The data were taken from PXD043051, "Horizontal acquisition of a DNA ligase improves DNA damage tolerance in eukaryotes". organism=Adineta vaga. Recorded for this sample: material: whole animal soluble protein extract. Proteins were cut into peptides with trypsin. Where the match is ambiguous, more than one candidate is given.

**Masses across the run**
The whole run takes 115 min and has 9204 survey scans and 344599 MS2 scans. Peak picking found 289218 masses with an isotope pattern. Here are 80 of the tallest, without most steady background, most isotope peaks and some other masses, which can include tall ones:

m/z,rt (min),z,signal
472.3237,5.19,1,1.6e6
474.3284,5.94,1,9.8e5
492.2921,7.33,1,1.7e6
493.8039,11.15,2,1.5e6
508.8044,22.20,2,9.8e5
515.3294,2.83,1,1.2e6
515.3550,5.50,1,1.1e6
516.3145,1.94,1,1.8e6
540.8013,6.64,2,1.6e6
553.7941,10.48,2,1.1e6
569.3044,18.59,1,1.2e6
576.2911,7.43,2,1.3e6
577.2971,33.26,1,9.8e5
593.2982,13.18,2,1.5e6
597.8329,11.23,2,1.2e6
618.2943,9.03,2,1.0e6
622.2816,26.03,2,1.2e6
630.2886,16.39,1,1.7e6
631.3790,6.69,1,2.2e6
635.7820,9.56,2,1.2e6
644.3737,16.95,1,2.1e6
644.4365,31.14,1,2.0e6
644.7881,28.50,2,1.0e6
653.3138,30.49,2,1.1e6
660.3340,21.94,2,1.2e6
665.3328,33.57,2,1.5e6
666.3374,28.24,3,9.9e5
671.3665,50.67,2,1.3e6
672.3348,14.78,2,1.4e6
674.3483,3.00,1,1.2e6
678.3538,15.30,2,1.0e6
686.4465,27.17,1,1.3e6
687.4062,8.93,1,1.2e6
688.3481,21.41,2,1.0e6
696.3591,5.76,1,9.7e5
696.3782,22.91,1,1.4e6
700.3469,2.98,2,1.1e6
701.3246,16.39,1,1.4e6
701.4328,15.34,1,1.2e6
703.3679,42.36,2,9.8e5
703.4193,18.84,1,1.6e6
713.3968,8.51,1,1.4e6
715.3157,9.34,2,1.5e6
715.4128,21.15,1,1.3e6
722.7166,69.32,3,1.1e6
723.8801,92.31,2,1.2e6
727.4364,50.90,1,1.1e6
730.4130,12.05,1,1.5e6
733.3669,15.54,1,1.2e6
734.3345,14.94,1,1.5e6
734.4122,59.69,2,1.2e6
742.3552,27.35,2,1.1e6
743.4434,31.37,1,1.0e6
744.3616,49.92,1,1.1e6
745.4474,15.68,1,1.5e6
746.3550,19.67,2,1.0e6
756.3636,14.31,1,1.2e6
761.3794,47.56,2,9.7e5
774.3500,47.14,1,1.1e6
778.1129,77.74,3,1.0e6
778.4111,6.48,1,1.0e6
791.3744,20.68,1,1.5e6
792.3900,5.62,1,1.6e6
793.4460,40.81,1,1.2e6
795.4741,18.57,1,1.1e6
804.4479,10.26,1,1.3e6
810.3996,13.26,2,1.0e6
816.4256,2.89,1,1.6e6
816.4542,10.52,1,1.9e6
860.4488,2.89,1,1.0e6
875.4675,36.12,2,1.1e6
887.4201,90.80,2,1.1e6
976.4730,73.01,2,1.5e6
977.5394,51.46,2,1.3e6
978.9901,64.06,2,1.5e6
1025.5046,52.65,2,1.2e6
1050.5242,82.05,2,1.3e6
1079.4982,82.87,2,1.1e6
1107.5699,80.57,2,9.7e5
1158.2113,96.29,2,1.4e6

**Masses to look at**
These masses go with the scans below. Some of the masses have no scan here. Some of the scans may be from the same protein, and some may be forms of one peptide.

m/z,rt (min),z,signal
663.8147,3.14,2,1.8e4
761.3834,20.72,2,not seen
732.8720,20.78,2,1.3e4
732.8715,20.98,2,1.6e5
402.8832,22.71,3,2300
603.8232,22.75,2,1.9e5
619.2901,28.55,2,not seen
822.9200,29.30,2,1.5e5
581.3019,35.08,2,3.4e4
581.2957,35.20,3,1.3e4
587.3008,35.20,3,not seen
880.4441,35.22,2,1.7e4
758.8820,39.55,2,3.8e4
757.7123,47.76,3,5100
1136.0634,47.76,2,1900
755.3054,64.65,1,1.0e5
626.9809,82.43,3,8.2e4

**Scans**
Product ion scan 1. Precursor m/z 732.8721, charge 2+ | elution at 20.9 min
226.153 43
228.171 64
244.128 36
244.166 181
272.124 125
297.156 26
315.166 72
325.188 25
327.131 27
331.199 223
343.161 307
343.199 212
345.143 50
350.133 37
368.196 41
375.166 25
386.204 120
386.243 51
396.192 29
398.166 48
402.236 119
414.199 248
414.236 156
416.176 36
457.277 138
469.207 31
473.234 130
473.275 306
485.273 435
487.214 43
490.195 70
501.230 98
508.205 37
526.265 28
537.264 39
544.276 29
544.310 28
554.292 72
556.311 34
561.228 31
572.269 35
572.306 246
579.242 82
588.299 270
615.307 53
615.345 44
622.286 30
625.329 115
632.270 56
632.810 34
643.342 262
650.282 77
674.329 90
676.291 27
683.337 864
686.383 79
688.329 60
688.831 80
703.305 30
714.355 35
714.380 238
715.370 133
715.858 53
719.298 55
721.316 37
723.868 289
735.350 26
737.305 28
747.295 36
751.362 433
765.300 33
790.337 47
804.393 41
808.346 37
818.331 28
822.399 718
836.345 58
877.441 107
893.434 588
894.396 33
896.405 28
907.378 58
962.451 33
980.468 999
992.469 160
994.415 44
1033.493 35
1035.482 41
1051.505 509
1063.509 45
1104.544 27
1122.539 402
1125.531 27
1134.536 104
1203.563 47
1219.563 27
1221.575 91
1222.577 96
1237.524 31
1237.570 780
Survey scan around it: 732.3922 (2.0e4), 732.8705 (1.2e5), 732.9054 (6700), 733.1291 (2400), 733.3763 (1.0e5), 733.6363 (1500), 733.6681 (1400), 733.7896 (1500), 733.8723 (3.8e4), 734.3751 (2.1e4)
Marked peaks:
y2-H2O	226.153
b2	228.171
KD internal	244.128
y2	244.166
KDA internal	315.166
b3-H2O	325.188
y3	331.199
b3	343.199
DAAS internal	345.143
AYD internal	350.133
KDAA internal	386.204
a4	386.243
y4	402.236
b4	414.236
a5	457.277
y5	473.275
b5	485.273
a6	544.310
b6-H2O	554.292
b6	572.306
y6	588.299
a7	615.345
b7-H2O	625.329
b7	643.342
y14-H2O^2	674.329
y14^2	683.337
a8	686.383
b8	714.380
precursor-H2O^2	723.868
y7	751.362
y8-H2O	804.393
y8	822.399
b9	877.441
y9	893.434
y10-H2O	962.451
y10	980.468
b10	992.469
y11-H2O	1033.493
y11	1051.505
b11	1063.509
y12-H2O	1104.544
y12	1122.539
b12	1134.536
b13-H2O	1203.563
y13-H2O	1219.563
b13	1221.575
b13 13C	1222.577
y13	1237.570
Peptide matches:
1) VKDAASAAYDAASPK (prob. 99%)

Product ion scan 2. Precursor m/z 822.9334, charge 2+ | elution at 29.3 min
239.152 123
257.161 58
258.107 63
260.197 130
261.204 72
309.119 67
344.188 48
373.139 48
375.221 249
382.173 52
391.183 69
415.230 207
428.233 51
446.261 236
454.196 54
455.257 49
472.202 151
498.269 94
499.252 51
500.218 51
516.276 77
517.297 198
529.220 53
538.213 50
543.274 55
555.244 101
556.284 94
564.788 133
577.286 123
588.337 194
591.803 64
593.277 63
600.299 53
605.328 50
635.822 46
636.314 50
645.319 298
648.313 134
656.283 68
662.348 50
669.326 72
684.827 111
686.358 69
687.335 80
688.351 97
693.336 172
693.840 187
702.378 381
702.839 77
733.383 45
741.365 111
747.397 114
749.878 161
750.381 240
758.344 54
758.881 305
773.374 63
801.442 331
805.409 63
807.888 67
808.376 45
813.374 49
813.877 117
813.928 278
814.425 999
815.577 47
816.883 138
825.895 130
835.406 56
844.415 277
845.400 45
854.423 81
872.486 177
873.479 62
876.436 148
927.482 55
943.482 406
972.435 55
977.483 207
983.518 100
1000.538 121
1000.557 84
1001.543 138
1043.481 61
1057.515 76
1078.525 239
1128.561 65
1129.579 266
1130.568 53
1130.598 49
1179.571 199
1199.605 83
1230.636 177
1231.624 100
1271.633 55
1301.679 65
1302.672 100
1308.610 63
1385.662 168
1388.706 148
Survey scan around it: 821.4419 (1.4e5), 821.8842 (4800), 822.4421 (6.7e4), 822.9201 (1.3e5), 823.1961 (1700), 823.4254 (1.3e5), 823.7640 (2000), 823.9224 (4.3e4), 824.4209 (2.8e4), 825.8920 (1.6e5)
Marked peaks:
b2-H2O	239.152
b2	257.161
EQ internal	258.107
y2	260.197
b3	344.188
y3	375.221
b4	415.230
y9-NH3^2	428.233
y4	446.261
b5-H2O	498.269
b5-NH3	499.252
b5	516.276
y5	517.297
y11-H2O^2	556.284
b11^2	564.788
y6	588.337
b12^2	600.299
b13^2	635.822
b6	645.319
b14-NH3^2	684.827
b14^2	693.336
b14^2 13C	693.840
y7	702.378
b15-NH3^2	741.365
b15^2	749.878
y15-NH3^2	750.381
y15^2	758.881
b7	773.374
y8	801.442
precursor-H2O^2	813.928
precursor-NH3^2	814.425
b8	844.415
y9	872.486
b9	943.482
y10-NH3	983.518
y10	1000.538
y10 13C	1001.543
b10	1057.515
b11	1128.561
y11	1129.579
b12	1199.605
y12	1230.636
y13	1301.679
y13 13C	1302.672
b14	1385.662
y14	1388.706
Peptide matches:
1) KQSATEQAVNAAADLK (prob. 99%)

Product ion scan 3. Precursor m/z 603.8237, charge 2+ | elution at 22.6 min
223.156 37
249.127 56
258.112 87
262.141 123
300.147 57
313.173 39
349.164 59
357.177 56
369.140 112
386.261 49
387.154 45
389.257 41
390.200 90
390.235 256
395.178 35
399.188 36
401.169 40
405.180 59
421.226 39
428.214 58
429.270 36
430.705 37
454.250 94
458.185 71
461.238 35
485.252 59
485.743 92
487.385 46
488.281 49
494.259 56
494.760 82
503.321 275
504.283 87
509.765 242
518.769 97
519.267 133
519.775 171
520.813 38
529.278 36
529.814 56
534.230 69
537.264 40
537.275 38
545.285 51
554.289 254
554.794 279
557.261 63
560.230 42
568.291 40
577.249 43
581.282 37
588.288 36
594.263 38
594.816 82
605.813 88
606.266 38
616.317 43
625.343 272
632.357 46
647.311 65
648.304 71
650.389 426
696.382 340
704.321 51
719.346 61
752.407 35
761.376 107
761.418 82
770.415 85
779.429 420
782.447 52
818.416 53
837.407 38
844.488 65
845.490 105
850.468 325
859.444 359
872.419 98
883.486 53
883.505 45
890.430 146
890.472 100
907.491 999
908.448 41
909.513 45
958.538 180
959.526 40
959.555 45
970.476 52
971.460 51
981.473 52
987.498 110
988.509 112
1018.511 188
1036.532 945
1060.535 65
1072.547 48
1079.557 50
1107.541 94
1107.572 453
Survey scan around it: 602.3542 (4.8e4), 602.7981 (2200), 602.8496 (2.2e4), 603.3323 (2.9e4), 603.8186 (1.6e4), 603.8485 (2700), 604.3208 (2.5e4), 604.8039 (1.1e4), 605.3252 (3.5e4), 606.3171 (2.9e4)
Marked peaks:
y2	262.141
b4	357.177
EGAE internal	387.154
FIK internal	389.257
EFI internal	390.200
y3	390.235
GAEF internal	405.180
b5	428.214
y8^2	454.250
AEFI internal	461.238
y4	503.321
FIKD internal	504.283
y9-H2O^2	509.765
y9^2	518.769
y10-H2O^2	545.285
y10^2	554.289
y10^2 13C	554.794
b6	557.261
precursor-H2O^2	594.816
y5	650.389
b7	704.321
y6-H2O	761.418
y6	779.429
y7	850.468
y8-NH3	890.472
y8	907.491
y9-H2O	1018.511
y9	1036.532
b10	1060.535
y10	1107.572
Peptide matches:
1) VAEGAEFIKDK (prob. 99%)

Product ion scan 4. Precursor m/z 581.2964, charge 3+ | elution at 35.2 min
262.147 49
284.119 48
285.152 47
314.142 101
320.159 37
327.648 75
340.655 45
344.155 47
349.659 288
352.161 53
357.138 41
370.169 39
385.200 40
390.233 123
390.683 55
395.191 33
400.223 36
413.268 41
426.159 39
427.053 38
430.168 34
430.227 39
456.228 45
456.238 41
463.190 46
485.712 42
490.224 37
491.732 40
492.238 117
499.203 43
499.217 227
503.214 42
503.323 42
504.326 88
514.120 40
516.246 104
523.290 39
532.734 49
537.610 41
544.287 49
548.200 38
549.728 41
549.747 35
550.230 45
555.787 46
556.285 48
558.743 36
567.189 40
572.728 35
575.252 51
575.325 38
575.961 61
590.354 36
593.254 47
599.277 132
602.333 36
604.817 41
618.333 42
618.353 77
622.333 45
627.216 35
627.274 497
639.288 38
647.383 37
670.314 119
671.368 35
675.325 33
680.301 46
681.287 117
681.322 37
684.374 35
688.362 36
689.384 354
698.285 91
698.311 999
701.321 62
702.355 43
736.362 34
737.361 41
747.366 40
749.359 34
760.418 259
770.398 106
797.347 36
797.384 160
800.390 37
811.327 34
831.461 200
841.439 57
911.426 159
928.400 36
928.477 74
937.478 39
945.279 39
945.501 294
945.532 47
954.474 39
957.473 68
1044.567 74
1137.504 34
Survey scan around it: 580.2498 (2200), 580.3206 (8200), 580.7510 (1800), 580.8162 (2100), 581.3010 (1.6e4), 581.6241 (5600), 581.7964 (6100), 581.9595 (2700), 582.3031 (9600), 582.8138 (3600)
Marked peaks:
b4-H2O	352.161
b4	370.169
y3	390.233
b5	499.217
y4	503.323
a6	599.277
y5	618.353
y12^2	622.333
b6	627.274
a7	670.314
y6-H2O	671.368
b7-H2O	680.301
b7-NH3	681.287
y6	689.384
b7	698.311
y7	760.418
b8	797.384
y8	831.461
b9	911.426
y9-NH3	928.477
y9	945.501
y10	1044.567
Peptide matches:
1) QSAT(-h2o)EQAVNAAADLKDK (prob. 50%)
2) QS(-h2o)ATEQAVNAAADLKDK (prob. 35%)

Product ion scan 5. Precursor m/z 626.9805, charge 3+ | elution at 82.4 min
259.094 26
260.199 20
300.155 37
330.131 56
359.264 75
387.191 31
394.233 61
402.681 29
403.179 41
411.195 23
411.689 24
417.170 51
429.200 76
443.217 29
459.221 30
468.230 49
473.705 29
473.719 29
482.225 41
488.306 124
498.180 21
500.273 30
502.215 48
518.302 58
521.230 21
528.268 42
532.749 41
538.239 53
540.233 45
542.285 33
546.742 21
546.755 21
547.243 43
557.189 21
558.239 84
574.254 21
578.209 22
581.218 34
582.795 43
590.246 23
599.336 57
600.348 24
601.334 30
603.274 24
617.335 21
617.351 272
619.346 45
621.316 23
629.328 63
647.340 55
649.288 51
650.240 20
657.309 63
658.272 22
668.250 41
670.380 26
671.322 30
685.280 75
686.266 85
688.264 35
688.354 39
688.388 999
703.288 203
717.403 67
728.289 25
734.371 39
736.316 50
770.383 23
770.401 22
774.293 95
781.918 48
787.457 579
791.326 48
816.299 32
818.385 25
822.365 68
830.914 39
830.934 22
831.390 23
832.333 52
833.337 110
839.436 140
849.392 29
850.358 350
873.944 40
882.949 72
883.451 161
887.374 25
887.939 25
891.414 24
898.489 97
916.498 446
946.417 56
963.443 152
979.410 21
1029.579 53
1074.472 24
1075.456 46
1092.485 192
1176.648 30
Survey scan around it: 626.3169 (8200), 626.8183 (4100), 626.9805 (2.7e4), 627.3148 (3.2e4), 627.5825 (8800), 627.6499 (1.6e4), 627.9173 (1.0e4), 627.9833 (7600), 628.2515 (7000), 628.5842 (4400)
Marked peaks: nothing assigned
Peptide matches: no reliable match

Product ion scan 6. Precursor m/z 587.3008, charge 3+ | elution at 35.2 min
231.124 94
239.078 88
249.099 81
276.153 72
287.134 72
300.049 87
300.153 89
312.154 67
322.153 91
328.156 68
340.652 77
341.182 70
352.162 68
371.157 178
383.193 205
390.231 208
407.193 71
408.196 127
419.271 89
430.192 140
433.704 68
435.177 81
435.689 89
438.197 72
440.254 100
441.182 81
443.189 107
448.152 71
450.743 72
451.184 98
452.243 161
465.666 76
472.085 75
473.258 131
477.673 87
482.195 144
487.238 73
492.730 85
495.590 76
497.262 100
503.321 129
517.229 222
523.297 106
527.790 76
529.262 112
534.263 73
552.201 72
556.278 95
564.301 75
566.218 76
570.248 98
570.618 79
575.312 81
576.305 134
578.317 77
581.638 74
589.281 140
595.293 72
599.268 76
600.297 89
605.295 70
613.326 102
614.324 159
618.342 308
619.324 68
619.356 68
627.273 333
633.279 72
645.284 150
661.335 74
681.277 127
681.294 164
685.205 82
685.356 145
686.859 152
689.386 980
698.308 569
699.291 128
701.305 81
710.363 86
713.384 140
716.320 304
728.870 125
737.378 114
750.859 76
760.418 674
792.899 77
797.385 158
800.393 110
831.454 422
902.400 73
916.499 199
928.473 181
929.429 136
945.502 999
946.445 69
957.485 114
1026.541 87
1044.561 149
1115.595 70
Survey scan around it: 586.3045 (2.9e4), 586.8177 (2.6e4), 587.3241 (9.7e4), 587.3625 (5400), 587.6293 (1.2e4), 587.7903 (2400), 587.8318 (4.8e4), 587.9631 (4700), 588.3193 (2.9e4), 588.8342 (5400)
Marked peaks:
b3	287.134
ADL internal	300.153
b4-NH3	371.157
y3	390.231
ATEQ internal	430.192
y9^2	473.258
y4	503.321
b5	517.229
y12-H2O^2	613.326
y5	618.342
b6-H2O	627.273
b6	645.284
y13^2	686.859
y6	689.386
b7-H2O	698.308
b7-NH3	699.291
b7	716.320
y14-NH3^2	728.870
y14^2	737.378
y7	760.418
b8-H2O	797.385
y8	831.454
y9-NH3	928.473
b9	929.429
y9	945.502
y10-H2O	1026.541
y10	1044.561
y11	1115.595
Peptide matches:
1) QSATEQAVNAAADLKDK (prob. 99%)

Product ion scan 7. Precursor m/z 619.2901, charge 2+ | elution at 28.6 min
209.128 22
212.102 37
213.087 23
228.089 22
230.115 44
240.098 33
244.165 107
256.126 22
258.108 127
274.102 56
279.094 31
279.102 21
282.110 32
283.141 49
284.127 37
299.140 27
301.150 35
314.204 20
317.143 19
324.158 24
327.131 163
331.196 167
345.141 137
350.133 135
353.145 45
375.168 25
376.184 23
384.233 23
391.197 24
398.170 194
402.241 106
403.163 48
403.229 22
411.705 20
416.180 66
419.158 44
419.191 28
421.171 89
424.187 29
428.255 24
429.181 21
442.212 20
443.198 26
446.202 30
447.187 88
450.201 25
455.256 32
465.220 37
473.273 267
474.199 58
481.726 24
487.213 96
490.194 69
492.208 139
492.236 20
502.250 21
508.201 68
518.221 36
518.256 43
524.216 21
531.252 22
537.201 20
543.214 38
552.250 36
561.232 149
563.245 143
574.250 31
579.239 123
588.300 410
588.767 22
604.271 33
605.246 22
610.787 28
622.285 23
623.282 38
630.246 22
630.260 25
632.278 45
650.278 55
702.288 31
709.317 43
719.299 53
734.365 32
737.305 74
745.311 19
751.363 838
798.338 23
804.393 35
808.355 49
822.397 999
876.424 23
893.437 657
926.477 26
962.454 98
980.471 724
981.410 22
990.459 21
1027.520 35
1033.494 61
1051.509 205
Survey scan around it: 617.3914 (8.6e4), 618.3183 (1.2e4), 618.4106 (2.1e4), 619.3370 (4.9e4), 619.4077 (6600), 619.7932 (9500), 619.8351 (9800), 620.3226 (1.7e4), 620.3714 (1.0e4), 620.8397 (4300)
Against scan 1, this peptide measures about 227.16 Da lighter. Recurring here: scan 1's y4, y5, y6, y7, y8, y9, y10 and y11. Shifted by that mass: that scan's b5 to 258.108 (b3 here), b6 to 345.141 (b4 here), b7 to 416.180 (b5 here), b8 to 487.213 (b6 here), b9 to 650.278 (b7 here).
Marked peaks:
a3	230.115
b3-H2O	240.098
y2	244.165
b3	258.108
AASA internal	301.150
a4	317.143
b4-H2O	327.131
y3	331.196
b4	345.141
AYD internal	350.133
y7^2	376.184
b5-H2O	398.170
y4	402.241
y8^2	411.705
b5	416.180
AAYD internal	421.171
y5-H2O	455.256
y5	473.273
y10-H2O^2	481.726
b6	487.213
y6	588.300
precursor-NH3^2	610.787
a7	622.285
b7-H2O	632.278
b7	650.278
y7	751.363
y8-H2O	804.393
y8	822.397
y9-NH3	876.424
y9	893.437
y10-H2O	962.454
y10	980.471
y11-H2O	1033.494
y11	1051.509
Peptide matches:
1) DAASAAYDAASPK (prob. 99%)

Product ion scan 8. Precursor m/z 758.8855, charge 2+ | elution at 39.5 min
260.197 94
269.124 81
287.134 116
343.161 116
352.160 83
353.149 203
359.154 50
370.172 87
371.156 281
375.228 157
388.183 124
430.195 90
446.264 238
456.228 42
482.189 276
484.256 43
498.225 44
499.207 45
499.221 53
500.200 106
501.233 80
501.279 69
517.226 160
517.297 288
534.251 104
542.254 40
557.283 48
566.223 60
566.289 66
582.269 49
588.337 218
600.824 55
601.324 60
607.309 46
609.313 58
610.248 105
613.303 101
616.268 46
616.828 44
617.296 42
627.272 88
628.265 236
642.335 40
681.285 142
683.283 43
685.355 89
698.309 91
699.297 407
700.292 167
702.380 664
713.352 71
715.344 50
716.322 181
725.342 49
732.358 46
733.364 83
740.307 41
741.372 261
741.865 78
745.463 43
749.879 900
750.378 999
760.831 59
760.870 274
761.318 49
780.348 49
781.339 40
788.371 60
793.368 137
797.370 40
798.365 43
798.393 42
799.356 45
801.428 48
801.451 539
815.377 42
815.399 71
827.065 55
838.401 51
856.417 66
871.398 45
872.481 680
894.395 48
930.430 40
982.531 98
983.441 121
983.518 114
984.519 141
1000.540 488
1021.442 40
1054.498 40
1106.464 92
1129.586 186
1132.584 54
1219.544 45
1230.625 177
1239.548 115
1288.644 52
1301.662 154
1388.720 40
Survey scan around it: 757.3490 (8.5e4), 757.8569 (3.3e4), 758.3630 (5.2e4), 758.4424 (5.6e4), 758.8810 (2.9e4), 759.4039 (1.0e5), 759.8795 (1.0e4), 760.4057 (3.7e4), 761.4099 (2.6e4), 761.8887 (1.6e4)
Compared with scan 2, this peptide measures about 128.10 Da lighter. Shared peaks include that scan's y7, y8, y9, y10, y11, y12, y13 and y14. Shifted by that mass: scan 2's b4 to 287.134 (b3 here), b5 to 388.183 (b4 here), b6 to 517.226 (b5 here), b8 to 716.322 (b7 here), b9 to 815.399 (b8 here).
Marked peaks:
y2	260.197
b3-H2O	269.124
b3	287.134
TEQ internal	359.154
b4-H2O	370.172
b4-NH3	371.156
y3	375.228
b4	388.183
ATEQ internal	430.195
y4	446.264
b5-H2O	499.221
b5-NH3	500.200
b5	517.226
y5	517.297
y6	588.337
y12-NH3^2	607.309
b6-H2O	627.272
b6-NH3	628.265
y13-H2O^2	642.335
y7-NH3	685.355
b7-H2O	698.309
b7-NH3	699.297
y7	702.380
b7	716.322
precursor-H2O^2	749.879
precursor-NH3^2	750.378
b8-H2O	797.370
b8-NH3	798.365
y8	801.451
b8	815.399
y9	872.481
y10-H2O	982.531
b10-NH3	983.441
y10-NH3	983.518
y10-NH3 13C	984.519
y10	1000.540
b11-NH3	1054.498
y11	1129.586
y12	1230.625
b13-H2O	1239.548
y13	1301.662
y14	1388.720
Peptide matches:
1) QSATEQAVNAAADLK (prob. 99%)

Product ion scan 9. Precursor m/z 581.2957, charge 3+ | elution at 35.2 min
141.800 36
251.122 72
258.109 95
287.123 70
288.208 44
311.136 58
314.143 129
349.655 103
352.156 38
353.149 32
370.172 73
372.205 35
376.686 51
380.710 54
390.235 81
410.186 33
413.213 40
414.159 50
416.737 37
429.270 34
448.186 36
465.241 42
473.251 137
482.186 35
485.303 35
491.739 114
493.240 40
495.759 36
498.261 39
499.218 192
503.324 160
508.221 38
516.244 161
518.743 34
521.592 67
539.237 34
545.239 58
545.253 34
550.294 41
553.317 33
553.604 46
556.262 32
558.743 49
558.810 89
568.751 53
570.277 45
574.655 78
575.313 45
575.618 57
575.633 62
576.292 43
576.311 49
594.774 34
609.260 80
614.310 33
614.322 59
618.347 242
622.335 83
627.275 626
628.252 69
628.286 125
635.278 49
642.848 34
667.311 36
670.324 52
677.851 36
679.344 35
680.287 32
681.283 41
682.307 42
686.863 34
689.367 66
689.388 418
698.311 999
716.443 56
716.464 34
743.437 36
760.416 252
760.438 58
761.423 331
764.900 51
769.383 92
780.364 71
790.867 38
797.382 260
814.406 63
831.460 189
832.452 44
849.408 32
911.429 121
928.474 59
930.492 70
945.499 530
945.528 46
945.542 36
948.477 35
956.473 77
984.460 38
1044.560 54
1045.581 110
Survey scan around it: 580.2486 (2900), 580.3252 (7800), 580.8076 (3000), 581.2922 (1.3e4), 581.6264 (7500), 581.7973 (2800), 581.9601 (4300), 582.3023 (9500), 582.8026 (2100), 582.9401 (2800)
Marked peaks:
EQ internal	258.109
b4-H2O	352.156
b4-NH3	353.149
b4	370.172
y7-NH3^2	372.205
y7^2	380.710
y3	390.235
QAVN internal	413.213
y9^2	473.251
b5-NH3	482.186
y4-H2O	485.303
b5	499.218
y4	503.324
precursor-NH3^3	575.618
b6-H2O	609.260
y5	618.347
y12^2	622.335
b6	627.275
y13-H2O^2	677.851
b7-H2O	680.287
b7-NH3	681.283
y13^2	686.863
y6	689.388
b7	698.311
y7	760.416
a8	769.383
b8-NH3	780.364
b8	797.382
y8	831.460
b9	911.429
y9-NH3	928.474
y9	945.499
y10	1044.560
Peptide matches:
1) QSAT(-h2o)EQAVNAAADLKDK (prob. 45%)
2) QS(-h2o)ATEQAVNAAADLKDK (prob. 35%)

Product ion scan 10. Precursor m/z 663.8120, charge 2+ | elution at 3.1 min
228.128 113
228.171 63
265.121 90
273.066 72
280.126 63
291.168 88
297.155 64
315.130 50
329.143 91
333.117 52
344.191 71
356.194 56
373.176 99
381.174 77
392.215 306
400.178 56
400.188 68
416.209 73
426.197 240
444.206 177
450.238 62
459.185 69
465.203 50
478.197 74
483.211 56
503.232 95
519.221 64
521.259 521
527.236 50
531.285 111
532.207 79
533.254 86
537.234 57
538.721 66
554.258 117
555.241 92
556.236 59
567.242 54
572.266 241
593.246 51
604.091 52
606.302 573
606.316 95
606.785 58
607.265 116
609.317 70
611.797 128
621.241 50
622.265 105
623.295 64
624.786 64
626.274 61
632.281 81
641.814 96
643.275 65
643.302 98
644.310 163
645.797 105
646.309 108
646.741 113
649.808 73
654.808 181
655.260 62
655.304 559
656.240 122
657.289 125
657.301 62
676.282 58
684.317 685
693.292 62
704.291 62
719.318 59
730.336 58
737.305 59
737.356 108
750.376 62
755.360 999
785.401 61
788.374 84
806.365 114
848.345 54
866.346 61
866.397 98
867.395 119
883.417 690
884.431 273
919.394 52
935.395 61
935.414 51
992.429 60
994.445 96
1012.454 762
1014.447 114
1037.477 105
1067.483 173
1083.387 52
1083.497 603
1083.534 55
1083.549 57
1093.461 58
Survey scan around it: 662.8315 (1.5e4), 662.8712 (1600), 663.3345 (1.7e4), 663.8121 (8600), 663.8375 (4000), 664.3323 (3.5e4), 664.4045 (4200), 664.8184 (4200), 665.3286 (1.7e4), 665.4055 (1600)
Marked peaks:
y3	291.168
b3-H2O	297.155
AEQ internal	329.143
y4	392.215
b4-H2O	426.197
b4	444.206
y5	521.259
y10-H2O^2	533.254
b10-NH3^2	538.721
b5-H2O	554.258
b5-NH3	555.241
b5	572.266
y11^2	606.302
b6-NH3	626.274
b6	643.302
precursor-H2O^2	654.808
precursor-NH3^2	655.304
y6	684.317
y7-H2O	737.356
y7	755.360
b7	806.365
y8-NH3	866.397
y8	883.417
b8	935.414
y9-H2O	994.445
y9	1012.454
y10	1083.497
b10	1093.461
Peptide matches:
1) DKAEQAYETGSK (prob. 99%)

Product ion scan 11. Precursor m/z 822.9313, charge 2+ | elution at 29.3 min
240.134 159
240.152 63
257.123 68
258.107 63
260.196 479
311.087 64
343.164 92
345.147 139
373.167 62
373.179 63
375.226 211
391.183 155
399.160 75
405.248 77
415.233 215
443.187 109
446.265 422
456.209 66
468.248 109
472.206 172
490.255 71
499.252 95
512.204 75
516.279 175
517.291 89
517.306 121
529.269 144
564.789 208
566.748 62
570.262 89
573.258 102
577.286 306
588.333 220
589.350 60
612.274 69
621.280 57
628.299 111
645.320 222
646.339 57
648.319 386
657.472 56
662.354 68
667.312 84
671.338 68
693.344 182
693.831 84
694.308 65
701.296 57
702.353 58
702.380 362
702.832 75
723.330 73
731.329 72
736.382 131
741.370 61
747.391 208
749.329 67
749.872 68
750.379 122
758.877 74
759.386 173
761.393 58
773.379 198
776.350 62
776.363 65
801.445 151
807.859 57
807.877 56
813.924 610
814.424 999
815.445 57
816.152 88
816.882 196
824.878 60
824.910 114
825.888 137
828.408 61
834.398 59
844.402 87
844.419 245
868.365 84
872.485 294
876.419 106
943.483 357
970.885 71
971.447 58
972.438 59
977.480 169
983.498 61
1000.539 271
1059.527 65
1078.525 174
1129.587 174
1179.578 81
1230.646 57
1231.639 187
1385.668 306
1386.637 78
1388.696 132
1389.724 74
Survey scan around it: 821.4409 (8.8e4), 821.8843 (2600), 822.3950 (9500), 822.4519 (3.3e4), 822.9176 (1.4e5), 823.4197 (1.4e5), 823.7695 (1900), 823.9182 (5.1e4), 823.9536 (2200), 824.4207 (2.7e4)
The same precursor as scan 2 and at about the same time. Shared peaks include that scan's y7, y8, y9, y10, y11, y12, y14 and y15^2.
Marked peaks:
b2-NH3	240.134
NAA internal	257.123
EQ internal	258.107
y2	260.196
y3	375.226
b4	415.233
y4	446.265
b5-NH3	499.252
b5	516.279
y5	517.291
b10^2	529.269
b11^2	564.789
y6	588.333
b6-NH3	628.299
b6	645.320
b14^2	693.344
y7	702.380
b15-NH3^2	741.370
b15^2	749.872
y15-NH3^2	750.379
y15^2	758.877
b7	773.379
y8	801.445
precursor-H2O^2	813.924
precursor-NH3^2	814.424
b8	844.419
y9	872.485
b9	943.483
y10-NH3	983.498
y10	1000.539
y11	1129.587
y12	1230.646
b14	1385.668
y14	1388.696
Peptide matches:
1) KQSATEQAVNAAADLK (prob. 99%)

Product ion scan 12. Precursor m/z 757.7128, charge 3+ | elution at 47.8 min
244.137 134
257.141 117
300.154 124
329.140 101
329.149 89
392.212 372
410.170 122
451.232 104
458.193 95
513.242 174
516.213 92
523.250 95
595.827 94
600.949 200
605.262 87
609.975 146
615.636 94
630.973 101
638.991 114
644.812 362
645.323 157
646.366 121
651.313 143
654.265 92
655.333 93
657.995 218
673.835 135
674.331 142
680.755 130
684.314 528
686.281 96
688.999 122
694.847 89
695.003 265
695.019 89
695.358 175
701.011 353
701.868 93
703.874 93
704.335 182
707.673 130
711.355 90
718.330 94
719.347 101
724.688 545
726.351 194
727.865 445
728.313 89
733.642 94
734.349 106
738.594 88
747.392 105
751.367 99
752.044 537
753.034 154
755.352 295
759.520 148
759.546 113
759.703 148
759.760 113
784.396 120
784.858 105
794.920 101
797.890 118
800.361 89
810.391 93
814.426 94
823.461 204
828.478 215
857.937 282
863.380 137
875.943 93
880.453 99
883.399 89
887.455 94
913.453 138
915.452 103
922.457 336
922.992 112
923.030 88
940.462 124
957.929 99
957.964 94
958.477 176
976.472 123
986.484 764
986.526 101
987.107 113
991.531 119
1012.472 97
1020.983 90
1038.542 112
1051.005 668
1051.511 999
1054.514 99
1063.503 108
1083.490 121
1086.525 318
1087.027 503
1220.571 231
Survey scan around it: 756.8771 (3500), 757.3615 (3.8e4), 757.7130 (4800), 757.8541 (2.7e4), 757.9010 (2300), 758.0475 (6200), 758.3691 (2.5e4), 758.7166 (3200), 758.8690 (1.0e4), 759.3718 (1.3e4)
Compared with scan 10, this peptide measures about 944.51 Da heavier. Shared peaks include that scan's y4, y6, y7, y8, y9 and y10.
Marked peaks:
b3	300.154
y4	392.212
y18^3	657.995
y6	684.314
b13^2	694.847
y19^3	701.011
b7	704.335
y13-NH3^2	719.347
y20^3	724.688
y13^2	727.865
precursor-NH3^3	752.044
y7	755.352
y14^2	784.396
y15^2	857.937
b16^2	875.943
y8	883.399
y16-H2O^2	913.453
y16^2	922.457
b17^2	940.462
y17^2	957.964
y18^2	986.484
y9	1012.472
y19^2	1051.005
y19^2 13C	1051.511
b20-NH3^2	1054.514
y10	1083.490
y20^2	1086.525
y20^2 13C	1087.027
Peptide matches:
1) VAEGAEFIKDKAEQAYETGSK (prob. 99%)
Probably mixed in: FFDQLEC(cam)TQPTK (2+), giving b3 410.170, b5 651.313, y6 734.349, y8 976.472

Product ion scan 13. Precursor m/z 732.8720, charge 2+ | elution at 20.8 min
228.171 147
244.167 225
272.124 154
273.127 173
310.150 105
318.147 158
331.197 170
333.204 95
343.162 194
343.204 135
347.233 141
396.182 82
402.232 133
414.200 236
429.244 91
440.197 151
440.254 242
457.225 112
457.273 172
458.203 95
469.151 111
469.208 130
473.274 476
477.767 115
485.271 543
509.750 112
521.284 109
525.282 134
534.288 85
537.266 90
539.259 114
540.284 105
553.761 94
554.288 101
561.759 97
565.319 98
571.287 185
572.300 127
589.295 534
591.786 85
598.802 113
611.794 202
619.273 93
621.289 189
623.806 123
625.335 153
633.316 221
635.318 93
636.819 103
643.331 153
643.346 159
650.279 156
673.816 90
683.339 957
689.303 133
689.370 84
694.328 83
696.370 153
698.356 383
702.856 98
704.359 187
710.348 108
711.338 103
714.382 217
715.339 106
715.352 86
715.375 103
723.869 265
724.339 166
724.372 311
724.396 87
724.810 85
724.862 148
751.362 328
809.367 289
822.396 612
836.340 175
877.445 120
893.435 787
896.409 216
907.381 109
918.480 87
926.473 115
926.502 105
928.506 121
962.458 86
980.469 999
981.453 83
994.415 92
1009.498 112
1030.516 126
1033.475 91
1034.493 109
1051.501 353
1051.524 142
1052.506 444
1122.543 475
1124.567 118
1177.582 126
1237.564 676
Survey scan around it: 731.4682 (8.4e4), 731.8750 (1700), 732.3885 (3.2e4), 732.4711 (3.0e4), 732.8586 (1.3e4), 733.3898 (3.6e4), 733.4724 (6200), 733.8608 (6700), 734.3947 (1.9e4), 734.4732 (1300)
Same precursor as scan 1 and at about the same time. Recurring here: that scan's y7, y8, y9, y10, y11, y12, y13 and y14^2.
Marked peaks:
b2	228.171
y2	244.167
y3	331.197
b3	343.204
y4	402.232
y5	473.274
b5	485.271
b6-H2O	554.288
b6	572.300
b7-H2O	625.335
b7	643.346
y14^2	683.339
b8-H2O	696.370
b8	714.382
precursor-H2O^2	723.869
precursor-H2O^2 13C	724.372
y7	751.362
y8	822.396
b9	877.445
y9	893.435
y10-H2O	962.458
y10	980.469
y11-H2O	1033.475
y11-NH3	1034.493
y11	1051.501
y11 13C	1052.506
y12	1122.543
y13	1237.564
Peptide matches:
1) VKDAASAAYDAASPK (prob. 99%)

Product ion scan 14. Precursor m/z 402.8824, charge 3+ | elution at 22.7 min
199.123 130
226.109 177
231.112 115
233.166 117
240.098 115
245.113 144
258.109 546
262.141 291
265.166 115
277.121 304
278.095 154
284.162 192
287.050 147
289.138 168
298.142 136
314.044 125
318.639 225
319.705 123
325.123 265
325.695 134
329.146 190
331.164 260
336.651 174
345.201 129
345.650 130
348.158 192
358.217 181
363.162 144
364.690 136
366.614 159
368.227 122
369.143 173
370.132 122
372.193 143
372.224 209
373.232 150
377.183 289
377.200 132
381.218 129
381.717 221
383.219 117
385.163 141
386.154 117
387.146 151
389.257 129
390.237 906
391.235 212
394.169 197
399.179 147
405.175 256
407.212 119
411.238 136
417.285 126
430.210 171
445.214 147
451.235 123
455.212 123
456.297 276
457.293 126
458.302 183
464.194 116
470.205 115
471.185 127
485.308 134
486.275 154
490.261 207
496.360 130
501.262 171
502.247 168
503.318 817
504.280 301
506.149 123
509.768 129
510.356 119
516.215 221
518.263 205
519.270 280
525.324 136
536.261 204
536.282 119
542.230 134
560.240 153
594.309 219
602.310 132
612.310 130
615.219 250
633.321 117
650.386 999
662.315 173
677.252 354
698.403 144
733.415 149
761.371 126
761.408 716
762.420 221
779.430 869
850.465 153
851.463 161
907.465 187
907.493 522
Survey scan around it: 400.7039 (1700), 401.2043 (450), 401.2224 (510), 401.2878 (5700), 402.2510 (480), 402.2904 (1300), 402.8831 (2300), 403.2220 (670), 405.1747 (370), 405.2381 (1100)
The same neutral mass as scan 3, at another charge and at about the same time. The peaks in common include that scan's y2, y3, y4, y5, y6, y7 and y8.
Marked peaks:
AEG-H2O internal	240.098
y2-NH3	245.113
AEG internal	258.109
y2	262.141
y5^2	325.695
AEGA internal	329.146
AEF internal	348.158
y3-H2O	372.224
y6-H2O^2	381.218
FIK internal	389.257
y3	390.237
GAEF internal	405.175
y4-H2O	485.308
y4	503.318
FIKD internal	504.280
y9-H2O^2	509.768
y5	650.386
y6-H2O	761.408
y6	779.430
y7	850.465
y7 13C	851.463
y8	907.493
Peptide matches:
1) VAEGAEFIKDK (prob. 99%)

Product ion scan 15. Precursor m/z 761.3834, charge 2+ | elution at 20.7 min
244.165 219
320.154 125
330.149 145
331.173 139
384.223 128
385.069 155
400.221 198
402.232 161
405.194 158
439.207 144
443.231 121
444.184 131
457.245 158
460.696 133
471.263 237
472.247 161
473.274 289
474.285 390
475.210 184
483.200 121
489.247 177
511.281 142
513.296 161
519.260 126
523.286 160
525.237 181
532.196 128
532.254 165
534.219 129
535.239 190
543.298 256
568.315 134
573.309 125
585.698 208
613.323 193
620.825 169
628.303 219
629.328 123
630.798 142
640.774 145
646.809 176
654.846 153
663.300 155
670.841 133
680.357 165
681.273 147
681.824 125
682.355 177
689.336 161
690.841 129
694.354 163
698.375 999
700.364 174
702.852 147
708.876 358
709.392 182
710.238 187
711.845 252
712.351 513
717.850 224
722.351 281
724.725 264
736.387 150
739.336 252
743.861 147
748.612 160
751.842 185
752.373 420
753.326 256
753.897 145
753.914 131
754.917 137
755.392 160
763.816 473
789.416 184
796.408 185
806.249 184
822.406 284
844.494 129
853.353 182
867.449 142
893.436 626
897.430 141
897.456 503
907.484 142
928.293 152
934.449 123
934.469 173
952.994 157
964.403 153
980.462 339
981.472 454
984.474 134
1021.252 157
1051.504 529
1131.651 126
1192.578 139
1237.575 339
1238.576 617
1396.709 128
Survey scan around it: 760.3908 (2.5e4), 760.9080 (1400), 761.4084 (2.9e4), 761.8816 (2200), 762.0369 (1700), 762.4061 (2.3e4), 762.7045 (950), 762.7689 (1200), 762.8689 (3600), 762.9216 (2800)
Against scan 1, this peptide measures about 57.02 Da heavier. The peaks in common include that scan's y2, y4, y5, y8, y9, y10, y11 and y13. Moved by the same mass: that scan's b3 to 400.221, b4 to 471.263, b6 to 629.328, b7 to 700.364, b9 to 934.469.
Marked peaks:
y2	244.165
y4-H2O	384.223
b3	400.221
y4	402.232
b4	471.263
y5	473.274
b6	629.328
b13-H2O^2	630.798
b7-H2O	682.355
b7	700.364
y14-H2O^2	702.852
y14^2	711.845
precursor-H2O^2	752.373
y8	822.406
y9	893.436
b9	934.469
y10	980.462
y11	1051.504
y13	1237.575
Peptide matches:
1) VK(cam)DAASAAYDAASPK (prob. 70%)

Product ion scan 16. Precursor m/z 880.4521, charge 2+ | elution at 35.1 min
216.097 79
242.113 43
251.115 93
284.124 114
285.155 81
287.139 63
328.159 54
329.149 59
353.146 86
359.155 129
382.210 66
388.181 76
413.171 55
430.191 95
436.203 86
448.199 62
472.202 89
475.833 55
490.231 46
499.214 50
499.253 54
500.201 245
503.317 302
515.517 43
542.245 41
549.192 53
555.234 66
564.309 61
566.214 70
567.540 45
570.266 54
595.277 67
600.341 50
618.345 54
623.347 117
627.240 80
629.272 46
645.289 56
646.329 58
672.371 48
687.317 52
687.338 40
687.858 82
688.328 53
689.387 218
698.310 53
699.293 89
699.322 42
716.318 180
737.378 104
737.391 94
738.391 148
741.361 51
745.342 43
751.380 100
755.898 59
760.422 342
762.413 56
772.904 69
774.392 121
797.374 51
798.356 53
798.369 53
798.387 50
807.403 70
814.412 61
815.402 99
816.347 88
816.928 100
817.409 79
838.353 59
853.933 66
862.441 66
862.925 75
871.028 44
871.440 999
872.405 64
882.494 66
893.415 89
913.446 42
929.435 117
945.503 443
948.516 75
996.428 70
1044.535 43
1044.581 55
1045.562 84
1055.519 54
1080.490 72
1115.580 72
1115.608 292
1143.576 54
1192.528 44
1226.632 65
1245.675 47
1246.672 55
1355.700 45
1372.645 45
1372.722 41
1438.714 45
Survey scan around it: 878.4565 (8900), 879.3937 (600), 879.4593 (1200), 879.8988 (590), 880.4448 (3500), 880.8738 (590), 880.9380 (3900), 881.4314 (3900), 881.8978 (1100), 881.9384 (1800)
The same neutral mass as scan 6, in a different charge state and at about the same time. Recurring here: that scan's y4, y5, y6, y7, y9, y10, y11 and y14^2.
Marked peaks:
b2	216.097
AVN internal	285.155
b3	287.139
EQA internal	329.149
TEQ internal	359.155
b4	388.181
ATEQ internal	430.191
b5-H2O	499.214
b5-NH3	500.201
y4	503.317
y5-H2O	600.341
y5	618.345
b6	645.289
a7	688.328
y6	689.387
b7-H2O	698.310
b7-NH3	699.293
b7	716.318
y14^2	737.378
b15-NH3^2	741.361
y7	760.422
y15^2	772.904
b8-H2O	797.374
b8-NH3	798.369
b16-H2O^2	798.387
b16^2	807.403
b8	815.402
precursor-H2O^2	871.440
b9	929.435
y9	945.503
y10	1044.581
y11	1115.608
y12-NH3	1226.632
y13-NH3	1355.700
y13	1372.722
Peptide matches:
1) QSATEQAVNAAADLKDK (prob. 99%)

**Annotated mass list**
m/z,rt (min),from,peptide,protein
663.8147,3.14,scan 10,DKAEQAYETGSK,Lea1-C (D4NWE1)
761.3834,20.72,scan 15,VK(cam)DAASAAYDAASPK (uncertain),"Lea1-C (D4NWE1), if the peptide is right"
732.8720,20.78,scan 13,VKDAASAAYDAASPK,Lea1-C (D4NWE1)
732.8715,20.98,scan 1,VKDAASAAYDAASPK,Lea1-C (D4NWE1)
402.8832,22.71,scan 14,VAEGAEFIKDK,Lea1-C (D4NWE1)
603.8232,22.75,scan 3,VAEGAEFIKDK,Lea1-C (D4NWE1)
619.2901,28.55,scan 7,DAASAAYDAASPK,Lea1-C (D4NWE1)
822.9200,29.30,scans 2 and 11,KQSATEQAVNAAADLK,Lea1-C (D4NWE1)
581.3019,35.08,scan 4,QSAT(-h2o)EQAVNAAADLKDK (site uncertain),Lea1-C (D4NWE1)
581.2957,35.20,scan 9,QSAT(-h2o)EQAVNAAADLKDK (site uncertain),Lea1-C (D4NWE1)
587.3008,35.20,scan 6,QSATEQAVNAAADLKDK,Lea1-C (D4NWE1)
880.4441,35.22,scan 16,QSATEQAVNAAADLKDK,Lea1-C (D4NWE1)
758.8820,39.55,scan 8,QSATEQAVNAAADLK,Lea1-C (D4NWE1)
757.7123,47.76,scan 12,VAEGAEFIKDKAEQAYETGSK,Lea1-C (D4NWE1)
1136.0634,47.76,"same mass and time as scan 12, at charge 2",VAEGAEFIKDKAEQAYETGSK,Lea1-C (D4NWE1)
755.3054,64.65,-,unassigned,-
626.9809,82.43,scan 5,unassigned,-

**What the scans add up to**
- Scans 1, 2, 3, 4, 6, 7, 8, 9, 10, 11, 12, 13, 14 and 16: 8 peptides of Lea1-C (D4NWE1, Adineta vaga). These scans cover residues 20-73 of its 231 residues. Scan 15 may belong here too.